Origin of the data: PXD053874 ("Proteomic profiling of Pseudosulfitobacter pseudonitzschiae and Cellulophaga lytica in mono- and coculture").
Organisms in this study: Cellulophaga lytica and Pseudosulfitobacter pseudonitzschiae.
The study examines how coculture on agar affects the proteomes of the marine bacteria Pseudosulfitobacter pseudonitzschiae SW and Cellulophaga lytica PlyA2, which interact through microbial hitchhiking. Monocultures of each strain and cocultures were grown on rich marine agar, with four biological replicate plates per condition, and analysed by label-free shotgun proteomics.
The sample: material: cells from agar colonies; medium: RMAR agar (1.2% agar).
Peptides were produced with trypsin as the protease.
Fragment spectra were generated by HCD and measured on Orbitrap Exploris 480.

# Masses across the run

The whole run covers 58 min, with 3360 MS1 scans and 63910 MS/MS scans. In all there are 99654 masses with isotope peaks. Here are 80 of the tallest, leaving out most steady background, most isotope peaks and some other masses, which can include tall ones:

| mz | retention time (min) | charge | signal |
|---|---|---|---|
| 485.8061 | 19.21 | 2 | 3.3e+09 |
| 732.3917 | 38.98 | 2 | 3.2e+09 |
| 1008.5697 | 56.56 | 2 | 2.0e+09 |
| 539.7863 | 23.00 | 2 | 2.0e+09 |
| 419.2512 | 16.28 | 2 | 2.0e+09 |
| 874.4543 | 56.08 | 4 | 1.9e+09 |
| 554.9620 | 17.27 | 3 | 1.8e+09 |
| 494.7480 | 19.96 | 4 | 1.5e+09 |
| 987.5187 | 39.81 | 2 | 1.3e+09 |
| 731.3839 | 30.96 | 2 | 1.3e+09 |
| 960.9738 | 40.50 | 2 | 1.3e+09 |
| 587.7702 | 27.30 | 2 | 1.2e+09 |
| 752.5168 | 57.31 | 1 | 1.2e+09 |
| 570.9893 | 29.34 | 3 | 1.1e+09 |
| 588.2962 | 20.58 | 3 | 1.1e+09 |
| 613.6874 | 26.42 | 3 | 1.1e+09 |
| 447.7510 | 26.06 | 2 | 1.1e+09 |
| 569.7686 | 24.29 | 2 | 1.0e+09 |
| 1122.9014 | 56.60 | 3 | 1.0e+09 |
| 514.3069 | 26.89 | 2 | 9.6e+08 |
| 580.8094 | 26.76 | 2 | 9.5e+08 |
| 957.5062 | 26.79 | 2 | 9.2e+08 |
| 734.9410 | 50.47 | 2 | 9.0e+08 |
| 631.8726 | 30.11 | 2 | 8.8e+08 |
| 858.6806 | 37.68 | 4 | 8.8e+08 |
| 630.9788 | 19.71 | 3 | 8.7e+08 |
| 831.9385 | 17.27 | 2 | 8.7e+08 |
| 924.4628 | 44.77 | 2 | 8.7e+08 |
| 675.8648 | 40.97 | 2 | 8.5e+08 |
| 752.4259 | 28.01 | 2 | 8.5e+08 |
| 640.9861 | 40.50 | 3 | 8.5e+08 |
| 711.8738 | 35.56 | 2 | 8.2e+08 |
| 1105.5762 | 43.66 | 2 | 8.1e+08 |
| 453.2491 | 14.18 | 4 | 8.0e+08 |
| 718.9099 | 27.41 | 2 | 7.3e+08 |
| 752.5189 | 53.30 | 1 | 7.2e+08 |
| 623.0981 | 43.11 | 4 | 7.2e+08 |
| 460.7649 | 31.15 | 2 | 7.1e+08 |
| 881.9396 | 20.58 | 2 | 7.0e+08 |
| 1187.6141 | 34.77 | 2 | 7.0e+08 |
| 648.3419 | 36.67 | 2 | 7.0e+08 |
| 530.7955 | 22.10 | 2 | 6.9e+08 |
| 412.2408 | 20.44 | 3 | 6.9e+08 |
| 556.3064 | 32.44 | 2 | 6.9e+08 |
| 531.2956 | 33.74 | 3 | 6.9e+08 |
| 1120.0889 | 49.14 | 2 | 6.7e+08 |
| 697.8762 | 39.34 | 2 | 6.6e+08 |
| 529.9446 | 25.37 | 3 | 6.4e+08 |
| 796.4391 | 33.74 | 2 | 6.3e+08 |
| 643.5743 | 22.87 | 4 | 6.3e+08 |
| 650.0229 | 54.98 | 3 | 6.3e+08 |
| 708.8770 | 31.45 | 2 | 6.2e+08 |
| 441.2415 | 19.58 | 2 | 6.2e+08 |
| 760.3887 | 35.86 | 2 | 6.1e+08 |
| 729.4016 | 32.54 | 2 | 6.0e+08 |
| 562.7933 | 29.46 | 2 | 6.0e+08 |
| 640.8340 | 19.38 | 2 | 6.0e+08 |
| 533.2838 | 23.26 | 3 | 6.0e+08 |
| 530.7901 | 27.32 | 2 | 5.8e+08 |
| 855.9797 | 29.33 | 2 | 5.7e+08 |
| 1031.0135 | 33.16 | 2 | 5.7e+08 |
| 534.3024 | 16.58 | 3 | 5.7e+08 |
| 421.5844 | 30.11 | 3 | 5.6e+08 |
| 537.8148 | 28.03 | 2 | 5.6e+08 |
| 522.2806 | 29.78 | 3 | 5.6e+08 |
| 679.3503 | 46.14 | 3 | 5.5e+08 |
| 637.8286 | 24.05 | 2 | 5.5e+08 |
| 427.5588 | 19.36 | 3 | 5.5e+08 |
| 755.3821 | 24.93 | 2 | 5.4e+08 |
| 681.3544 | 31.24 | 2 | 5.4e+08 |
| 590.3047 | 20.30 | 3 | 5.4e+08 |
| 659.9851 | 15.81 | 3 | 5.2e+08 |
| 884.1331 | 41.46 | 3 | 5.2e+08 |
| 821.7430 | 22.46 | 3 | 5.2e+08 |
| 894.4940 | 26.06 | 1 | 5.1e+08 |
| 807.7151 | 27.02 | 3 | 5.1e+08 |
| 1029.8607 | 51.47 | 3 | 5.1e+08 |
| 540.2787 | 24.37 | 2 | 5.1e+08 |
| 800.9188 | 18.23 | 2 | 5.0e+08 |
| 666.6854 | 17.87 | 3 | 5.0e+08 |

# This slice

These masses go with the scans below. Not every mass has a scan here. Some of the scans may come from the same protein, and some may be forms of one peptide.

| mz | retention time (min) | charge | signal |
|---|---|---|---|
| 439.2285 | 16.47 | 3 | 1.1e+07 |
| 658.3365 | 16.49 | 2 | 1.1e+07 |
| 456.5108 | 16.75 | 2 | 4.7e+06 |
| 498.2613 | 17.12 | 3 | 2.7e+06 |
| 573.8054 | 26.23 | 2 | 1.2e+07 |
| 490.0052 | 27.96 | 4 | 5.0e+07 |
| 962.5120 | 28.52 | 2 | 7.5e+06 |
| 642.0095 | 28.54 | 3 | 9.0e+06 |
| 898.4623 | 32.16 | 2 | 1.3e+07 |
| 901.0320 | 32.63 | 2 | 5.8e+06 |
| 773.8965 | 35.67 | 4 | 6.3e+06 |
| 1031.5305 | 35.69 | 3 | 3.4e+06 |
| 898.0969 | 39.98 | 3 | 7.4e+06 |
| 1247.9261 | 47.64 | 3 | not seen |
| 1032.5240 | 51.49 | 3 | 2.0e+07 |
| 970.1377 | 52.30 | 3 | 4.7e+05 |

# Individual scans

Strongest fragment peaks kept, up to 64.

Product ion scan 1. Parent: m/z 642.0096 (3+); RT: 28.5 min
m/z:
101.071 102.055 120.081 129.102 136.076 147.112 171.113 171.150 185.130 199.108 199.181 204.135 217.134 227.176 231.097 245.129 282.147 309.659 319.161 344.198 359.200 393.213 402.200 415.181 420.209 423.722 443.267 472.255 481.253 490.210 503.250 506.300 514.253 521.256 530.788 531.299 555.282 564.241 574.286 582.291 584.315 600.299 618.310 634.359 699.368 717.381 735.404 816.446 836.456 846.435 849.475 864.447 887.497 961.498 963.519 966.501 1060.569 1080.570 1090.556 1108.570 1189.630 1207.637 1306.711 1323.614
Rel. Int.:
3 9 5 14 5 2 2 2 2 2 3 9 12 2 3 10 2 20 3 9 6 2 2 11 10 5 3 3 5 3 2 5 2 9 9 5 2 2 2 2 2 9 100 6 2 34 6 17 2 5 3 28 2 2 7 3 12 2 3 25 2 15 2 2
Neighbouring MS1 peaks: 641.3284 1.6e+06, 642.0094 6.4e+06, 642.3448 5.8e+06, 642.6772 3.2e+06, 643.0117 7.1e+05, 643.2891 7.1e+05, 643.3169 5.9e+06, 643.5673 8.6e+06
Proposed peptide: KYTIQTEPFVVPTTDGK [near certain, 99%]
From: Cupin 2 conserved barrel domain protein (Celly_2194, F0RF40)
Annotation:
m/z 147.11: y1
m/z 204.14: y2
m/z 319.16: y3
m/z 420.21: y4
m/z 521.26: y5
m/z 618.31: y6
m/z 309.66: y6++
m/z 717.38: y7
m/z 816.45: y8
m/z 963.52: y9
m/z 1060.57: y10
m/z 530.79: y10++
m/z 393.21: b3
m/z 506.30: b4
m/z 634.36: b5
m/z 735.40: b6
m/z 864.45: b7
m/z 961.50: b8
m/z 481.25: b8++
m/z 1108.57: b9
m/z 1207.64: b10
m/z 1306.71: b11
m/z 129.10: y1-H2O
m/z 402.20: y4-H2O
m/z 503.25: y5-H2O
m/z 600.30: y6-H2O
m/z 699.37: y7-H2O
m/z 359.20: b6-H2O++
m/z 846.44: b7-H2O
m/z 423.72: b7-H2O++
m/z 1090.56: b9-H2O
m/z 836.46: a7
m/z 1080.57: a9
m/z 171.11: PT-CO internal
m/z 199.11: PT internal
m/z 217.13: PF-CO internal
m/z 231.10: TE internal
m/z 245.13: PF internal
m/z 344.20: PFV internal
m/z 415.18: PTTD internal
m/z 443.27: PFVV internal
m/z 101.07: imm(Q)
m/z 102.06: imm(E)
m/z 120.08: imm(F)
m/z 136.08: imm(Y)

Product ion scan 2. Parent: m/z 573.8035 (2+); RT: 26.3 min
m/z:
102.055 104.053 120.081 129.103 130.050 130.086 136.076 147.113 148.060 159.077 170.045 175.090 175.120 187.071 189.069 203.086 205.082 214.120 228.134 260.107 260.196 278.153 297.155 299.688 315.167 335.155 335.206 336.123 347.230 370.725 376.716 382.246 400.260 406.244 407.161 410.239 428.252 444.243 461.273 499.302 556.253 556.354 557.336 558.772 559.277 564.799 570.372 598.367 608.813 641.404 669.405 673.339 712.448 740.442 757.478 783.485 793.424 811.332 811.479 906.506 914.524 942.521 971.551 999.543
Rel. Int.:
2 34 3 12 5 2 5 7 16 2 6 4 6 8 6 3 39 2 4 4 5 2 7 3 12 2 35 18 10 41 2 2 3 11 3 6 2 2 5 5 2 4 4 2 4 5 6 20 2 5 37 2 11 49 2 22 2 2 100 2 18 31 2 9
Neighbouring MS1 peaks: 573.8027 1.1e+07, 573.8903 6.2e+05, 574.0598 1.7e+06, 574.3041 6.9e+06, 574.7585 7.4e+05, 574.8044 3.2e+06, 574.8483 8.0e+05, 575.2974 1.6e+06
Proposed peptide: RLSAAVAAAMGE [near certain, 99%]
From: 8-amino-7-oxononanoate synthase (Celly_2722, F0RAH6)
Annotation:
m/z 148.06: y1
m/z 205.08: y2
m/z 336.12: y3
m/z 407.16: y4
m/z 499.30: b5
m/z 598.37: b6
m/z 299.69: b6++
m/z 669.41: b7
m/z 335.21: b7++
m/z 740.44: b8
m/z 370.73: b8++
m/z 811.48: b9
m/z 406.24: b9++
m/z 942.52: b10
m/z 999.54: b11
m/z 130.05: y1-H2O
m/z 187.07: y2-H2O
m/z 570.37: a6
m/z 712.45: a8
m/z 783.49: a9
m/z 914.52: a10
m/z 971.55: a11
m/z 564.80: p-H2O++
m/z 159.08: SA internal
m/z 175.09: AM-CO internal
m/z 189.07: MG internal
m/z 203.09: AM internal
m/z 214.12: AAA internal
m/z 260.11: AMG internal
m/z 102.06: imm(E)
m/z 104.05: imm(M)

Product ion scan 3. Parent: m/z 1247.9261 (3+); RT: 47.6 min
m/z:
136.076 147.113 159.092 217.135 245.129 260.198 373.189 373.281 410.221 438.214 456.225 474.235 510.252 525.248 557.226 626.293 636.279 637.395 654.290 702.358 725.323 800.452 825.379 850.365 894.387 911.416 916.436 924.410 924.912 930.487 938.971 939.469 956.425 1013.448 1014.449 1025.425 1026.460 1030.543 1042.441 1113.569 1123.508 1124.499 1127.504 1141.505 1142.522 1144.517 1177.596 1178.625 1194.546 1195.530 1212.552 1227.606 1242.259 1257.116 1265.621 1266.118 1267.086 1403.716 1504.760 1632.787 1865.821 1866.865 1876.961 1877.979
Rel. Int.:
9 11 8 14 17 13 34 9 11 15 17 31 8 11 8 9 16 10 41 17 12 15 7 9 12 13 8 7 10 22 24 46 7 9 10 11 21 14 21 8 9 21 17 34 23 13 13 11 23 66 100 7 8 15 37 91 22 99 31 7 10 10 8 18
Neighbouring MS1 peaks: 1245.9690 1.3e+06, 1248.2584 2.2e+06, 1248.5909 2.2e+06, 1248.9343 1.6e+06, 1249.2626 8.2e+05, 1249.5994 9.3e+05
Proposed peptide: QQDMSIAHMVAPPGWSEPFQTPEFTEYTYIIK [near certain, 99%]
From: Cupin 2 conserved barrel domain protein (Celly_2194, F0RF40)
Annotation:
m/z 147.11: y1
m/z 260.20: y2
m/z 373.28: y3
m/z 637.40: y5
m/z 800.45: y6
m/z 1030.54: y8
m/z 1177.60: y9
m/z 1403.72: y11
m/z 702.36: y11++
m/z 1504.76: y12
m/z 1632.79: y13
m/z 1876.96: y15
m/z 938.97: y15++
m/z 1265.62: y21++
m/z 911.42: b8
m/z 1042.44: b9
m/z 1141.51: b10
m/z 1212.55: b11
m/z 825.38: b15++
m/z 1865.82: b17
m/z 1257.12: y21-NH3++
m/z 894.39: b8-NH3
m/z 1025.43: b9-NH3
m/z 1123.51: b10-H2O
m/z 1124.50: b10-NH3
m/z 1194.55: b11-H2O
m/z 1195.53: b11-NH3
m/z 924.41: b17-H2O++
m/z 924.91: b17-NH3++
m/z 1014.45: a9
m/z 1242.26: p-NH3+++
m/z 217.14: PF-CO internal
m/z 245.13: PF internal
m/z 373.19: PFQ internal
m/z 438.21: PPGW internal
m/z 474.24: PFQT internal
m/z 525.25: PPGWS internal
m/z 557.23: EYTY internal
m/z 654.29: PPGWSE internal
m/z 136.08: imm(Y)
m/z 159.09: imm(W)
m/z 939.47: y15++ 13C
m/z 1266.12: y21++ 13C
m/z 1877.98: y15 13C

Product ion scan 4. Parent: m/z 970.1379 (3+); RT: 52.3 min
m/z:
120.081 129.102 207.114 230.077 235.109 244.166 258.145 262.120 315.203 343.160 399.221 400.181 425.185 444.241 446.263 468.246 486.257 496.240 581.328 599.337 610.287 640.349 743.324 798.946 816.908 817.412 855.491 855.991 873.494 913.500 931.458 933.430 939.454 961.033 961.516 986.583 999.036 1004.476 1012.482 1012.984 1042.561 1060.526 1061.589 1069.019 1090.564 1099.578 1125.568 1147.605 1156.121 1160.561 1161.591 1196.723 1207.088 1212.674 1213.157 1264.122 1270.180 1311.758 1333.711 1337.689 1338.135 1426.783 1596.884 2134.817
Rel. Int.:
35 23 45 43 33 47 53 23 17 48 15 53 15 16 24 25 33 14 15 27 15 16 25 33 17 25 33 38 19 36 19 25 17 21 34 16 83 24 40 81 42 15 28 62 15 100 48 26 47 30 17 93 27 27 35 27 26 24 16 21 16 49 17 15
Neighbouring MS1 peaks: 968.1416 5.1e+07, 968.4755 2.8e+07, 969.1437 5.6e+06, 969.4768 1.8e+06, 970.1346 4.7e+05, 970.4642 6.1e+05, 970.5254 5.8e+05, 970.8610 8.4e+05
Proposed peptide: SFFNYLIFEDYRADNPMDLIEAPK [very likely, 90%]
From: Tyrosine recombinase XerC (xerC, F0RGK9)
Annotation:
m/z 244.17: y2
m/z 315.20: y3
m/z 444.24: y4
m/z 816.91: y14++
m/z 1012.48: y17++
m/z 1069.02: y18++
m/z 1125.57: y19++
m/z 1207.09: y20++
m/z 1264.12: y21++
m/z 235.11: b2
m/z 129.10: y1-H2O
m/z 207.11: a2
m/z 425.19: FNY internal
m/z 120.08: imm(F)
m/z 817.41: y14++ 13C
m/z 1012.98: y17++ 13C

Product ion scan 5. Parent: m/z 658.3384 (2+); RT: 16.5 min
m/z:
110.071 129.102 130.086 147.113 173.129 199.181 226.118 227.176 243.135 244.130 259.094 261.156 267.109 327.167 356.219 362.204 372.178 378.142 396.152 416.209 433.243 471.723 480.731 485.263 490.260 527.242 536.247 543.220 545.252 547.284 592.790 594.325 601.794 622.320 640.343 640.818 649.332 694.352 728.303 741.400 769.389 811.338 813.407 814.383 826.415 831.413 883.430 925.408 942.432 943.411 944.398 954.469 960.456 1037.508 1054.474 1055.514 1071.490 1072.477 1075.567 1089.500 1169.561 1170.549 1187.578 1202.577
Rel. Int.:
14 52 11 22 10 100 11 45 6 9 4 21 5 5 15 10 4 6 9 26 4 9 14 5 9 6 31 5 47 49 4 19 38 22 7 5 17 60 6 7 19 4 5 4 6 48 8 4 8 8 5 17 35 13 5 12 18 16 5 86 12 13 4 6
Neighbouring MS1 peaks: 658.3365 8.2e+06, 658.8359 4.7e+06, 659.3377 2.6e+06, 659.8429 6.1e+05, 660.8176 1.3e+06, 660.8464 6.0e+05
Proposed peptide: LIEEHFGGATNK [near certain, 99%]
From: Cupin 2 conserved barrel domain protein (Celly_2194, F0RF40)
Annotation:
m/z 147.11: y1
m/z 261.16: y2
m/z 362.20: y3
m/z 433.24: y4
m/z 490.26: y5
m/z 547.28: y6
m/z 694.35: y7
m/z 831.41: y8
m/z 416.21: y8++
m/z 960.46: y9
m/z 480.73: y9++
m/z 1089.50: y10
m/z 545.25: y10++
m/z 1202.58: y11
m/z 601.79: y11++
m/z 227.18: b2
m/z 356.22: b3
m/z 485.26: b4
m/z 622.32: b5
m/z 769.39: b6
m/z 826.42: b7
m/z 883.43: b8
m/z 954.47: b9
m/z 1055.51: b10
m/z 1169.56: b11
m/z 129.10: y1-H2O
m/z 130.09: y1-NH3
m/z 244.13: y2-NH3
m/z 813.41: y8-H2O
m/z 814.38: y8-NH3
m/z 471.72: y9-H2O++
m/z 1071.49: y10-H2O
m/z 1072.48: y10-NH3
m/z 536.25: y10-H2O++
m/z 592.79: y11-H2O++
m/z 1037.51: b10-H2O
m/z 199.18: a2
m/z 594.33: a5
m/z 649.33: p-H2O++
m/z 243.14: IE internal
m/z 259.09: EE internal
m/z 267.11: EH internal
m/z 372.18: IEE internal
m/z 378.14: EEH-H2O internal
m/z 396.15: EEH internal
m/z 543.22: EEHF internal
m/z 110.07: imm(H)

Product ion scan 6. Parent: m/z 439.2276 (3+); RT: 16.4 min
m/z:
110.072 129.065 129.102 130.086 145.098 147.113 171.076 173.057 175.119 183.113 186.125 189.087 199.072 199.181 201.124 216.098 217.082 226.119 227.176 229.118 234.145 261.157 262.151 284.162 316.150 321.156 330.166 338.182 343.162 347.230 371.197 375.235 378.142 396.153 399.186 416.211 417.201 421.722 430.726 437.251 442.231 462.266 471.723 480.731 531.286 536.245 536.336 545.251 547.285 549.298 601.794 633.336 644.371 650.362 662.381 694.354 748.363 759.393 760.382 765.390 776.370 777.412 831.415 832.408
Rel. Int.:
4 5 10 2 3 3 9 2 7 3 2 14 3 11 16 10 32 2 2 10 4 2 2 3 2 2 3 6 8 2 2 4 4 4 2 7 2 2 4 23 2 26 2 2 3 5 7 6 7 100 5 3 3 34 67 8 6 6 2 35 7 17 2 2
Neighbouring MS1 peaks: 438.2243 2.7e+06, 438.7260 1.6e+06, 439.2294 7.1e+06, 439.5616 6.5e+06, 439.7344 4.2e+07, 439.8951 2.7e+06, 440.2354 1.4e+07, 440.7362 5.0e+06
The same neutral mass as scan 5, at another charge and at about the same time. Recurring here: scan 5's y2, y6, y7, y8, y8++, y9++, y10++ and y11++.
Proposed peptide: LIEEHFGGATNK [very likely, 90%]
From: Cupin 2 conserved barrel domain protein (Celly_2194, F0RF40)
Annotation:
m/z 147.11: y1
m/z 261.16: y2
m/z 547.29: y6
m/z 694.35: y7
m/z 831.42: y8
m/z 416.21: y8++
m/z 480.73: y9++
m/z 545.25: y10++
m/z 601.79: y11++
m/z 227.18: b2
m/z 129.10: y1-H2O
m/z 130.09: y1-NH3
m/z 471.72: y9-H2O++
m/z 536.25: y10-H2O++
m/z 199.18: a2
m/z 110.07: imm(H)
Likely interfering peptide: TDISSLSR (2+, m/z 439.73): y1 175.12, b2 217.08, y2 262.15, b3 330.17, y3 375.24, b4 417.20, y4 462.27, y5 549.30, y6 662.38, y7 777.41

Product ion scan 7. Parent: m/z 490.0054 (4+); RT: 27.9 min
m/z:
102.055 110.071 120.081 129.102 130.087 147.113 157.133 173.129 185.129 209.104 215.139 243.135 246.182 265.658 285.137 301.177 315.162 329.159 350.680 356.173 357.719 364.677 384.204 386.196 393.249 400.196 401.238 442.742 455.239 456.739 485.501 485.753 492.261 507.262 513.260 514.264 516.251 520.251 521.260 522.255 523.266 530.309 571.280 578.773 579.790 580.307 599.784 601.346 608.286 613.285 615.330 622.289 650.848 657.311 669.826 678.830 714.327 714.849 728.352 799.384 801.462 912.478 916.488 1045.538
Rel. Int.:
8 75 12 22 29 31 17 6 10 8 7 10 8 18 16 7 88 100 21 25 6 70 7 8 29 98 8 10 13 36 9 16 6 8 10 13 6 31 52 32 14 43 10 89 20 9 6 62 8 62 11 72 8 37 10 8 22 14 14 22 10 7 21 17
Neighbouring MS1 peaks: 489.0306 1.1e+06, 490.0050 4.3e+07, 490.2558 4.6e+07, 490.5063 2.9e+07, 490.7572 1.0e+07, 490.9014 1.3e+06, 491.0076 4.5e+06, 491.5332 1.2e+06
Proposed peptide: no reliable match

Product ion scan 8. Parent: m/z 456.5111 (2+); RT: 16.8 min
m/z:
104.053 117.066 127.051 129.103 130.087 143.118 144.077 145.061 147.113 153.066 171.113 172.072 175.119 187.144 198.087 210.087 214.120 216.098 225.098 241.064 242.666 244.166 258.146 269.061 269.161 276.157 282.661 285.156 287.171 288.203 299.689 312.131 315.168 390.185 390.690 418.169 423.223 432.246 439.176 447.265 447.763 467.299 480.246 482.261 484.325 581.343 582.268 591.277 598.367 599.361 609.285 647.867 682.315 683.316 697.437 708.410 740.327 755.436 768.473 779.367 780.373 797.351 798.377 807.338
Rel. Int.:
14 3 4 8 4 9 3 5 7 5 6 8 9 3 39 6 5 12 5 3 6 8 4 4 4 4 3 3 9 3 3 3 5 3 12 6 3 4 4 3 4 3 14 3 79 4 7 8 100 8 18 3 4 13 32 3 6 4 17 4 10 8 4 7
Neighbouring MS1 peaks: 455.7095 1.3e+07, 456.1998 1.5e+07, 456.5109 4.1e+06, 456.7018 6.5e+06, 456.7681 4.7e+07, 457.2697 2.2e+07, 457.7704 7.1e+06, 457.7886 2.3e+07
Proposed peptide: unidentified
Part of the spectrum fits: GSAVNPVLR (2+, m/z 456.77): b2 145.06, y1 175.12, b3 216.10, y2 288.20, b4 315.17, y4 484.33, y5 598.37, y6 697.44, y7 768.47

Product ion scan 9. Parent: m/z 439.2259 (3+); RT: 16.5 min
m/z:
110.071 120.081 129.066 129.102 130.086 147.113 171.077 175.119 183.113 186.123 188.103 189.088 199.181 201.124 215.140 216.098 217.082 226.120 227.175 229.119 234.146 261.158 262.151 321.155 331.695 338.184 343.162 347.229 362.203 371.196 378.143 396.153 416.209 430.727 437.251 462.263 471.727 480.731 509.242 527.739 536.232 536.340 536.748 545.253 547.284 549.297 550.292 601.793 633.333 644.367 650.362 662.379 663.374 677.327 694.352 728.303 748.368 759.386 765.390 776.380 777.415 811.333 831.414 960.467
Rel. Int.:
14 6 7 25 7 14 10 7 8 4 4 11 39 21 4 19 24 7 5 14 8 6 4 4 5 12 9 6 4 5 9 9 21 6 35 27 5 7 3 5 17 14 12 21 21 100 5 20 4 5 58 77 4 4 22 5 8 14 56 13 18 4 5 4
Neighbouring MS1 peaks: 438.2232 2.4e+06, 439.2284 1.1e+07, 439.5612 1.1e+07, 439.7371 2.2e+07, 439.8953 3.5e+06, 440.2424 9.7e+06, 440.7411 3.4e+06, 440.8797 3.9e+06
The same precursor as scan 6 and at about the same time. Recurring here: scan 6's y2, y6, y7, y8, y8++, y9++, y10++ and y11++.
Proposed peptide: LIEEHFGGATNK [near certain, 99%]
From: Cupin 2 conserved barrel domain protein (Celly_2194, F0RF40)
Annotation:
m/z 147.11: y1
m/z 261.16: y2
m/z 362.20: y3
m/z 547.28: y6
m/z 694.35: y7
m/z 831.41: y8
m/z 416.21: y8++
m/z 480.73: y9++
m/z 545.25: y10++
m/z 601.79: y11++
m/z 227.18: b2
m/z 129.10: y1-H2O
m/z 130.09: y1-NH3
m/z 677.33: y7-NH3
m/z 471.73: y9-H2O++
m/z 199.18: a2
m/z 378.14: EEH-H2O internal
m/z 396.15: EEH internal
m/z 110.07: imm(H)
m/z 120.08: imm(F)
Likely interfering peptide: LDNVVYR (2+, m/z 439.74): y1 175.12, b2 229.12, y2 338.18, b3 343.16, y3 437.25, y5 650.36, y6 765.39

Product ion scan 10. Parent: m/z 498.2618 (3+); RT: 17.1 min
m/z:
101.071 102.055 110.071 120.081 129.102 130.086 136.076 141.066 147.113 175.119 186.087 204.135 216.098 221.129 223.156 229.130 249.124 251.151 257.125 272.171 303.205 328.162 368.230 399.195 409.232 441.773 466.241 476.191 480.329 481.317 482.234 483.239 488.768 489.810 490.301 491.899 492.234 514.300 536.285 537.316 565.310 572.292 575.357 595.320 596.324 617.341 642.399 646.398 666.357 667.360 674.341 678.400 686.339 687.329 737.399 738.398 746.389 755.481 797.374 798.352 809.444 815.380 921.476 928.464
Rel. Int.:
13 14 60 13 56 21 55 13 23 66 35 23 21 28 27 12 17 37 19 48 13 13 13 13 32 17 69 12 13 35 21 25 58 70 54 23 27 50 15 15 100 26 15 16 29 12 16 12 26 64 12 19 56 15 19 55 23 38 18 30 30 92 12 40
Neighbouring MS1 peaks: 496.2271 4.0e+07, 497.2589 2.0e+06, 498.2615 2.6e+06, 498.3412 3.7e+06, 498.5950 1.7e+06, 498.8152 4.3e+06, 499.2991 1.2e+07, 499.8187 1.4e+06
Proposed peptide: HLSQVIENYHPR [near certain, 99%]
From: Tyrosine recombinase XerC (xerC, F0RGK9)
Annotation:
m/z 175.12: y1
m/z 272.17: y2
m/z 409.23: y3
m/z 572.29: y4
m/z 686.34: y5
m/z 815.38: y6
m/z 928.46: y7
m/z 251.15: b2
m/z 466.24: b4
m/z 565.31: b5
m/z 678.40: b6
m/z 921.48: b8
m/z 797.37: y6-H2O
m/z 798.35: y6-NH3
m/z 223.16: a2
m/z 537.32: a5
m/z 216.10: SQ internal
m/z 101.07: imm(Q)
m/z 102.06: imm(E)
m/z 110.07: imm(H)
m/z 136.08: imm(Y)

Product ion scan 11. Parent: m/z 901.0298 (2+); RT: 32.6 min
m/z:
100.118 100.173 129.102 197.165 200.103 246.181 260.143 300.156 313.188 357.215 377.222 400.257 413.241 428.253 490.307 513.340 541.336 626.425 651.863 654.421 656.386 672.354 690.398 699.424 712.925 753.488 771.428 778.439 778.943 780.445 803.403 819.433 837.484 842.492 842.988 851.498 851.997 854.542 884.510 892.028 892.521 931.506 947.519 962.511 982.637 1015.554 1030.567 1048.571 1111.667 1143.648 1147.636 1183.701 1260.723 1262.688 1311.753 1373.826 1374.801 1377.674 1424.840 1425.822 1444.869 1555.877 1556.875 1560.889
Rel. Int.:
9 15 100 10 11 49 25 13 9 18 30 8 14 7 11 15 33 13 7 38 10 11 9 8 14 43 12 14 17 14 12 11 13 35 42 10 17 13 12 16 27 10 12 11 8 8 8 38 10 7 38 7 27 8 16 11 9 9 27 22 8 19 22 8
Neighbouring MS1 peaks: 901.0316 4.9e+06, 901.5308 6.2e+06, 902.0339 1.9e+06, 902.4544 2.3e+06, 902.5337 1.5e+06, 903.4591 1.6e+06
Proposed peptide: unassigned

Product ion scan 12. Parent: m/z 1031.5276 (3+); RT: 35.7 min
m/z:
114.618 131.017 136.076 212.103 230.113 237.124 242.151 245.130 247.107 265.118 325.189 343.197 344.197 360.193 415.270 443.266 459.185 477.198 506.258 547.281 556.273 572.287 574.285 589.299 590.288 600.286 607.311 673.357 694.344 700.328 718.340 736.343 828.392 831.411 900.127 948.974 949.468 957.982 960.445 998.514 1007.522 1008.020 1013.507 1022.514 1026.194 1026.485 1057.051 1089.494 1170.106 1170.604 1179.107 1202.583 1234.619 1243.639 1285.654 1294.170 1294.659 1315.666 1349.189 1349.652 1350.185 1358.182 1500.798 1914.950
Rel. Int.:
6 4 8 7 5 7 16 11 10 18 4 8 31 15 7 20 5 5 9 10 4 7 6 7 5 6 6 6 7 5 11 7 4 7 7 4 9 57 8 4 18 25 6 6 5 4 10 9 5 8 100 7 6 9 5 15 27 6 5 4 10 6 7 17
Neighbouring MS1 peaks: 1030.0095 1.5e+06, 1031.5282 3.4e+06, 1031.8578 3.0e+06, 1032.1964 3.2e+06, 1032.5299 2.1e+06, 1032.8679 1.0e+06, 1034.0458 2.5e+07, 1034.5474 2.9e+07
Compared with scan 5, this peptide measures about 1776.90 Da heavier. Shared peaks include scan 5's y6, y7, y8, y9, y10 and y11.
Proposed peptide: YTIQTEPFVVPTTDGKLIEEHFGGATNK [near certain, 99%]
From: Cupin 2 conserved barrel domain protein (Celly_2194, F0RF40)
Annotation:
m/z 547.28: y6
m/z 694.34: y7
m/z 831.41: y8
m/z 960.45: y9
m/z 1089.49: y10
m/z 1202.58: y11
m/z 1315.67: y12
m/z 1500.80: y14
m/z 1914.95: y18
m/z 957.98: y18++
m/z 1007.52: y19++
m/z 1057.05: y20++
m/z 1179.11: y22++
m/z 1243.64: y23++
m/z 1294.17: y24++
m/z 1358.18: y25++
m/z 265.12: b2
m/z 506.26: b4
m/z 607.31: b5
m/z 736.34: b6
m/z 344.20: y3-H2O
m/z 948.97: y18-H2O++
m/z 949.47: y18-NH3++
m/z 998.51: y19-H2O++
m/z 1170.11: y22-H2O++
m/z 1170.60: y22-NH3++
m/z 1234.62: y23-H2O++
m/z 1285.65: y24-NH3++
m/z 1349.19: y25-H2O++
m/z 1349.65: y25-NH3++
m/z 247.11: b2-H2O
m/z 360.19: b3-H2O
m/z 589.30: b5-H2O
m/z 590.29: b5-NH3
m/z 718.34: b6-H2O
m/z 237.12: a2
m/z 212.10: QT-H2O internal
m/z 230.11: QT internal
m/z 242.15: IQ internal
m/z 245.13: PF internal
m/z 325.19: TIQ-H2O internal
m/z 343.20: TIQ internal
m/z 443.27: PFVV internal
m/z 136.08: imm(Y)
m/z 1008.02: y19++ 13C

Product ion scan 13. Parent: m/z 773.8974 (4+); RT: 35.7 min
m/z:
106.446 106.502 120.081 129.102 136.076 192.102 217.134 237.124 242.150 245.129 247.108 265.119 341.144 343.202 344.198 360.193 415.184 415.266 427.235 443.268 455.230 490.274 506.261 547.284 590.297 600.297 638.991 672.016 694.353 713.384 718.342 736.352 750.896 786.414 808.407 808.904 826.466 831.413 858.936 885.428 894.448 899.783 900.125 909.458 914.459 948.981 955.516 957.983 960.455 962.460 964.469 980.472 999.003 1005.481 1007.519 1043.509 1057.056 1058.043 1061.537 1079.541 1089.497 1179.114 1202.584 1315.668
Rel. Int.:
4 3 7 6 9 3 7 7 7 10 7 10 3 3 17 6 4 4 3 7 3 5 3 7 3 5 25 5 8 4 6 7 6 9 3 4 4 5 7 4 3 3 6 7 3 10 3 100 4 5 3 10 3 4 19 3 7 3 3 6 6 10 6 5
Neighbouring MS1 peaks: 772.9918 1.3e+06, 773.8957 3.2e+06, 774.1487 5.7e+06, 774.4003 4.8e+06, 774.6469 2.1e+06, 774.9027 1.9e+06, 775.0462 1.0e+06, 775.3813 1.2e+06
Same neutral mass as scan 12, at another charge and at about the same time. Shared peaks include that scan's y9, y10, y11, y12, y18++, y19++, y20++ and y22++.
Proposed peptide: YTIQTEPFVVPTTDGKLIEEHFGGATNK [near certain, 99%]
From: Cupin 2 conserved barrel domain protein (Celly_2194, F0RF40)
Annotation:
m/z 547.28: y6
m/z 694.35: y7
m/z 831.41: y8
m/z 960.46: y9
m/z 1089.50: y10
m/z 1202.58: y11
m/z 1315.67: y12
m/z 750.90: y14++
m/z 808.41: y15++
m/z 858.94: y16++
m/z 909.46: y17++
m/z 957.98: y18++
m/z 638.99: y18+++
m/z 1007.52: y19++
m/z 672.02: y19+++
m/z 1057.06: y20++
m/z 1179.11: y22++
m/z 786.41: y22+++
m/z 265.12: b2
m/z 506.26: b4
m/z 736.35: b6
m/z 980.47: b8
m/z 1079.54: b9
m/z 129.10: y1-H2O
m/z 344.20: y3-H2O
m/z 713.38: y13-H2O++
m/z 948.98: y18-H2O++
m/z 999.00: y19-NH3++
m/z 247.11: b2-H2O
m/z 360.19: b3-H2O
m/z 718.34: b6-H2O
m/z 962.46: b8-H2O
m/z 1061.54: b9-H2O
m/z 237.12: a2
m/z 217.13: PF-CO internal
m/z 242.15: IQ internal
m/z 245.13: PF internal
m/z 415.18: PTTD internal
m/z 443.27: PFVV internal
m/z 600.30: PTTDGK internal
m/z 120.08: imm(F)
m/z 136.08: imm(Y)
m/z 808.90: y15++ 13C

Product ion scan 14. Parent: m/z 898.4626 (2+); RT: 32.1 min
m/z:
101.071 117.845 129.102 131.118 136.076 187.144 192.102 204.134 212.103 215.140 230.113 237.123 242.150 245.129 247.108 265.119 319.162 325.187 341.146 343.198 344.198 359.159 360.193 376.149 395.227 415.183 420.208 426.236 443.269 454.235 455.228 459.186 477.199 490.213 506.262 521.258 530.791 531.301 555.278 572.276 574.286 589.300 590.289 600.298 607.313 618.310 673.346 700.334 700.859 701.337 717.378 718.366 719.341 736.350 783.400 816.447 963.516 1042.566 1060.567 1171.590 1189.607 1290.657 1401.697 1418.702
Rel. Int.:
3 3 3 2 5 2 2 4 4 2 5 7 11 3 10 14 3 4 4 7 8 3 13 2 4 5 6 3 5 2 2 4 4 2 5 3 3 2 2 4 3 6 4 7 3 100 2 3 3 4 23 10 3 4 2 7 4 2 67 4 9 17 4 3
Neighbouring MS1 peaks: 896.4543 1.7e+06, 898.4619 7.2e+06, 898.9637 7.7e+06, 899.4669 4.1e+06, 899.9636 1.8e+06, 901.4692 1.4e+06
Relative to scan 1, this peptide measures about 128.10 Da lighter. The peaks in common include scan 1's y4, y5, y6, y7, y8, y9, y10 and y10++. Shifted by that mass: scan 1's b3 to 265.12 (b2 here), b5 to 506.26 (b4 here), b6 to 607.31 (b5 here), b7 to 736.35 (b6 here).
Proposed peptide: YTIQTEPFVVPTTDGK [near certain, 99%]
From: Cupin 2 conserved barrel domain protein (Celly_2194, F0RF40)
Annotation:
m/z 204.13: y2
m/z 319.16: y3
m/z 420.21: y4
m/z 521.26: y5
m/z 618.31: y6
m/z 717.38: y7
m/z 816.45: y8
m/z 963.52: y9
m/z 1060.57: y10
m/z 530.79: y10++
m/z 1189.61: y11
m/z 1290.66: y12
m/z 265.12: b2
m/z 506.26: b4
m/z 607.31: b5
m/z 736.35: b6
m/z 129.10: y1-H2O
m/z 600.30: y6-H2O
m/z 1042.57: y10-H2O
m/z 1171.59: y11-H2O
m/z 1401.70: y13-NH3
m/z 700.86: y13-H2O++
m/z 247.11: b2-H2O
m/z 360.19: b3-H2O
m/z 589.30: b5-H2O
m/z 237.12: a2
m/z 187.14: TI-CO internal
m/z 212.10: QT-H2O internal
m/z 215.14: TI internal
m/z 230.11: QT internal
m/z 242.15: IQ internal
m/z 245.13: PF internal
m/z 325.19: TIQ-H2O internal
m/z 341.15: QTE-H2O internal
m/z 343.20: TIQ internal
m/z 344.20: PFV internal
m/z 359.16: QTE internal
m/z 415.18: PTTD internal
m/z 443.27: PFVV internal
m/z 101.07: imm(Q)
m/z 136.08: imm(Y)

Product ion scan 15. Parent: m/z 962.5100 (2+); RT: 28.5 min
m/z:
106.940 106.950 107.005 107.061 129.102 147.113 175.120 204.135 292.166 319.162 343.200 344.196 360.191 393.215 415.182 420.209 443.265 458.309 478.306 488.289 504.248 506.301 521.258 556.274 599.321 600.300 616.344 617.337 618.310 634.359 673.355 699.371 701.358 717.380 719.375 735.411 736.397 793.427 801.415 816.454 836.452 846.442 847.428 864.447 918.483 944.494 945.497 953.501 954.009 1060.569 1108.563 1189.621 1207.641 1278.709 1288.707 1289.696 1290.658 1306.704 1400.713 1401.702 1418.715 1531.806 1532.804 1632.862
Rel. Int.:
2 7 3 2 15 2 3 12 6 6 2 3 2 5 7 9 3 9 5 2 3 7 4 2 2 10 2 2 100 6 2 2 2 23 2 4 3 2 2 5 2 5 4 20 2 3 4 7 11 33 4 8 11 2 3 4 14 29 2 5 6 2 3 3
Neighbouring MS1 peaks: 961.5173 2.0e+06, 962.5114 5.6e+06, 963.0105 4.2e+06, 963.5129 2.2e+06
The same neutral mass as scan 1, at another charge and at about the same time. Shared peaks include that scan's y2, y3, y4, y5, y6, y7, y8 and y10.
Proposed peptide: KYTIQTEPFVVPTTDGK [near certain, 99%]
From: Cupin 2 conserved barrel domain protein (Celly_2194, F0RF40)
Annotation:
m/z 147.11: y1
m/z 204.14: y2
m/z 319.16: y3
m/z 420.21: y4
m/z 521.26: y5
m/z 618.31: y6
m/z 717.38: y7
m/z 816.45: y8
m/z 1060.57: y10
m/z 1189.62: y11
m/z 1290.66: y12
m/z 1418.72: y13
m/z 1531.81: y14
m/z 1632.86: y15
m/z 292.17: b2
m/z 393.22: b3
m/z 506.30: b4
m/z 634.36: b5
m/z 735.41: b6
m/z 864.45: b7
m/z 1108.56: b9
m/z 1207.64: b10
m/z 1306.70: b11
m/z 129.10: y1-H2O
m/z 600.30: y6-H2O
m/z 699.37: y7-H2O
m/z 945.50: y9-H2O
m/z 1400.71: y13-H2O
m/z 1401.70: y13-NH3
m/z 701.36: y13-NH3++
m/z 488.29: b4-H2O
m/z 616.34: b5-H2O
m/z 617.34: b5-NH3
m/z 846.44: b7-H2O
m/z 847.43: b7-NH3
m/z 1288.71: b11-H2O
m/z 478.31: a4
m/z 836.45: a7
m/z 1278.71: a11
m/z 953.50: p-H2O++
m/z 343.20: TIQ internal
m/z 344.20: PFV internal
m/z 415.18: PTTD internal
m/z 443.27: PFVV internal
m/z 954.01: p-H2O++ 13C
m/z 1532.80: y14 13C

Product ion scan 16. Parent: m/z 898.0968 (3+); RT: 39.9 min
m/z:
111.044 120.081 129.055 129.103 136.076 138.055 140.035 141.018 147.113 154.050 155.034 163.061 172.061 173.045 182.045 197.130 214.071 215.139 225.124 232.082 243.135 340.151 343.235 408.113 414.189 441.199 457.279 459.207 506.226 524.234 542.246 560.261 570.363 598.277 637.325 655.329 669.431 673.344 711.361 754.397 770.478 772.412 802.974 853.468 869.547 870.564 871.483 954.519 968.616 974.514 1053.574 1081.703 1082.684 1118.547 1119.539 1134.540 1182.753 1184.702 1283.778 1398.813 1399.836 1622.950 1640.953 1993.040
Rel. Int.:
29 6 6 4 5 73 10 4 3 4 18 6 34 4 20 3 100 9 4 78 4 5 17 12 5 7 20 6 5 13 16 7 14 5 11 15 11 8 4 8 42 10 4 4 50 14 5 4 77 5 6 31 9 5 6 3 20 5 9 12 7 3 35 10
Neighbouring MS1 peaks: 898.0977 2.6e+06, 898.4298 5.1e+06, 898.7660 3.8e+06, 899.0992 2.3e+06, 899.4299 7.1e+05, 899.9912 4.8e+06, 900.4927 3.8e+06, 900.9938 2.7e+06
Proposed peptide: no confident match

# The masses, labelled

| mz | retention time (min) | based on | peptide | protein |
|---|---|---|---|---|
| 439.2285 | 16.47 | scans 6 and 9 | LIEEHFGGATNK | Cupin 2 conserved barrel domain protein (F0RF40) |
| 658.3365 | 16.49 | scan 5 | LIEEHFGGATNK | Cupin 2 conserved barrel domain protein (F0RF40) |
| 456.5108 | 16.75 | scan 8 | unassigned | - |
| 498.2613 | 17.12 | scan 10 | HLSQVIENYHPR | xerC |
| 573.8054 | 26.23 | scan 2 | RLSAAVAAAMGE | 8-amino-7-oxononanoate synthase (F0RAH6) |
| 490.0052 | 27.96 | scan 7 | unassigned | - |
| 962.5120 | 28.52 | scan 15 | KYTIQTEPFVVPTTDGK | Cupin 2 conserved barrel domain protein (F0RF40) |
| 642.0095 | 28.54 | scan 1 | KYTIQTEPFVVPTTDGK | Cupin 2 conserved barrel domain protein (F0RF40) |
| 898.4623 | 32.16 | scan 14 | YTIQTEPFVVPTTDGK | Cupin 2 conserved barrel domain protein (F0RF40) |
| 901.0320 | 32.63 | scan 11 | unassigned | - |
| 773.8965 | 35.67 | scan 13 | YTIQTEPFVVPTTDGKLIEEHFGGATNK | Cupin 2 conserved barrel domain protein (F0RF40) |
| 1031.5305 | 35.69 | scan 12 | YTIQTEPFVVPTTDGKLIEEHFGGATNK | Cupin 2 conserved barrel domain protein (F0RF40) |
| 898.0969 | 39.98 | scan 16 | unassigned | - |
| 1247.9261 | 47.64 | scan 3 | QQDMSIAHMVAPPGWSEPFQTPEFTEYTYIIK | Cupin 2 conserved barrel domain protein (F0RF40) |
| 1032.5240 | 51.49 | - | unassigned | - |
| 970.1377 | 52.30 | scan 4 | SFFNYLIFEDYRADNPMDLIEAPK | xerC |

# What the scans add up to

- Scans 1, 3, 5, 6, 9, 12, 13, 14 and 15: 5 peptides of Cupin 2 conserved barrel domain protein (Celly_2194, F0RF40). These scans cover residues 4-64 of its 122 residues.
- Scans 4 and 10: 2 peptides of Tyrosine recombinase XerC (xerC, F0RGK9). These scans cover residues 81-104 and 286-297 of its 298 residues.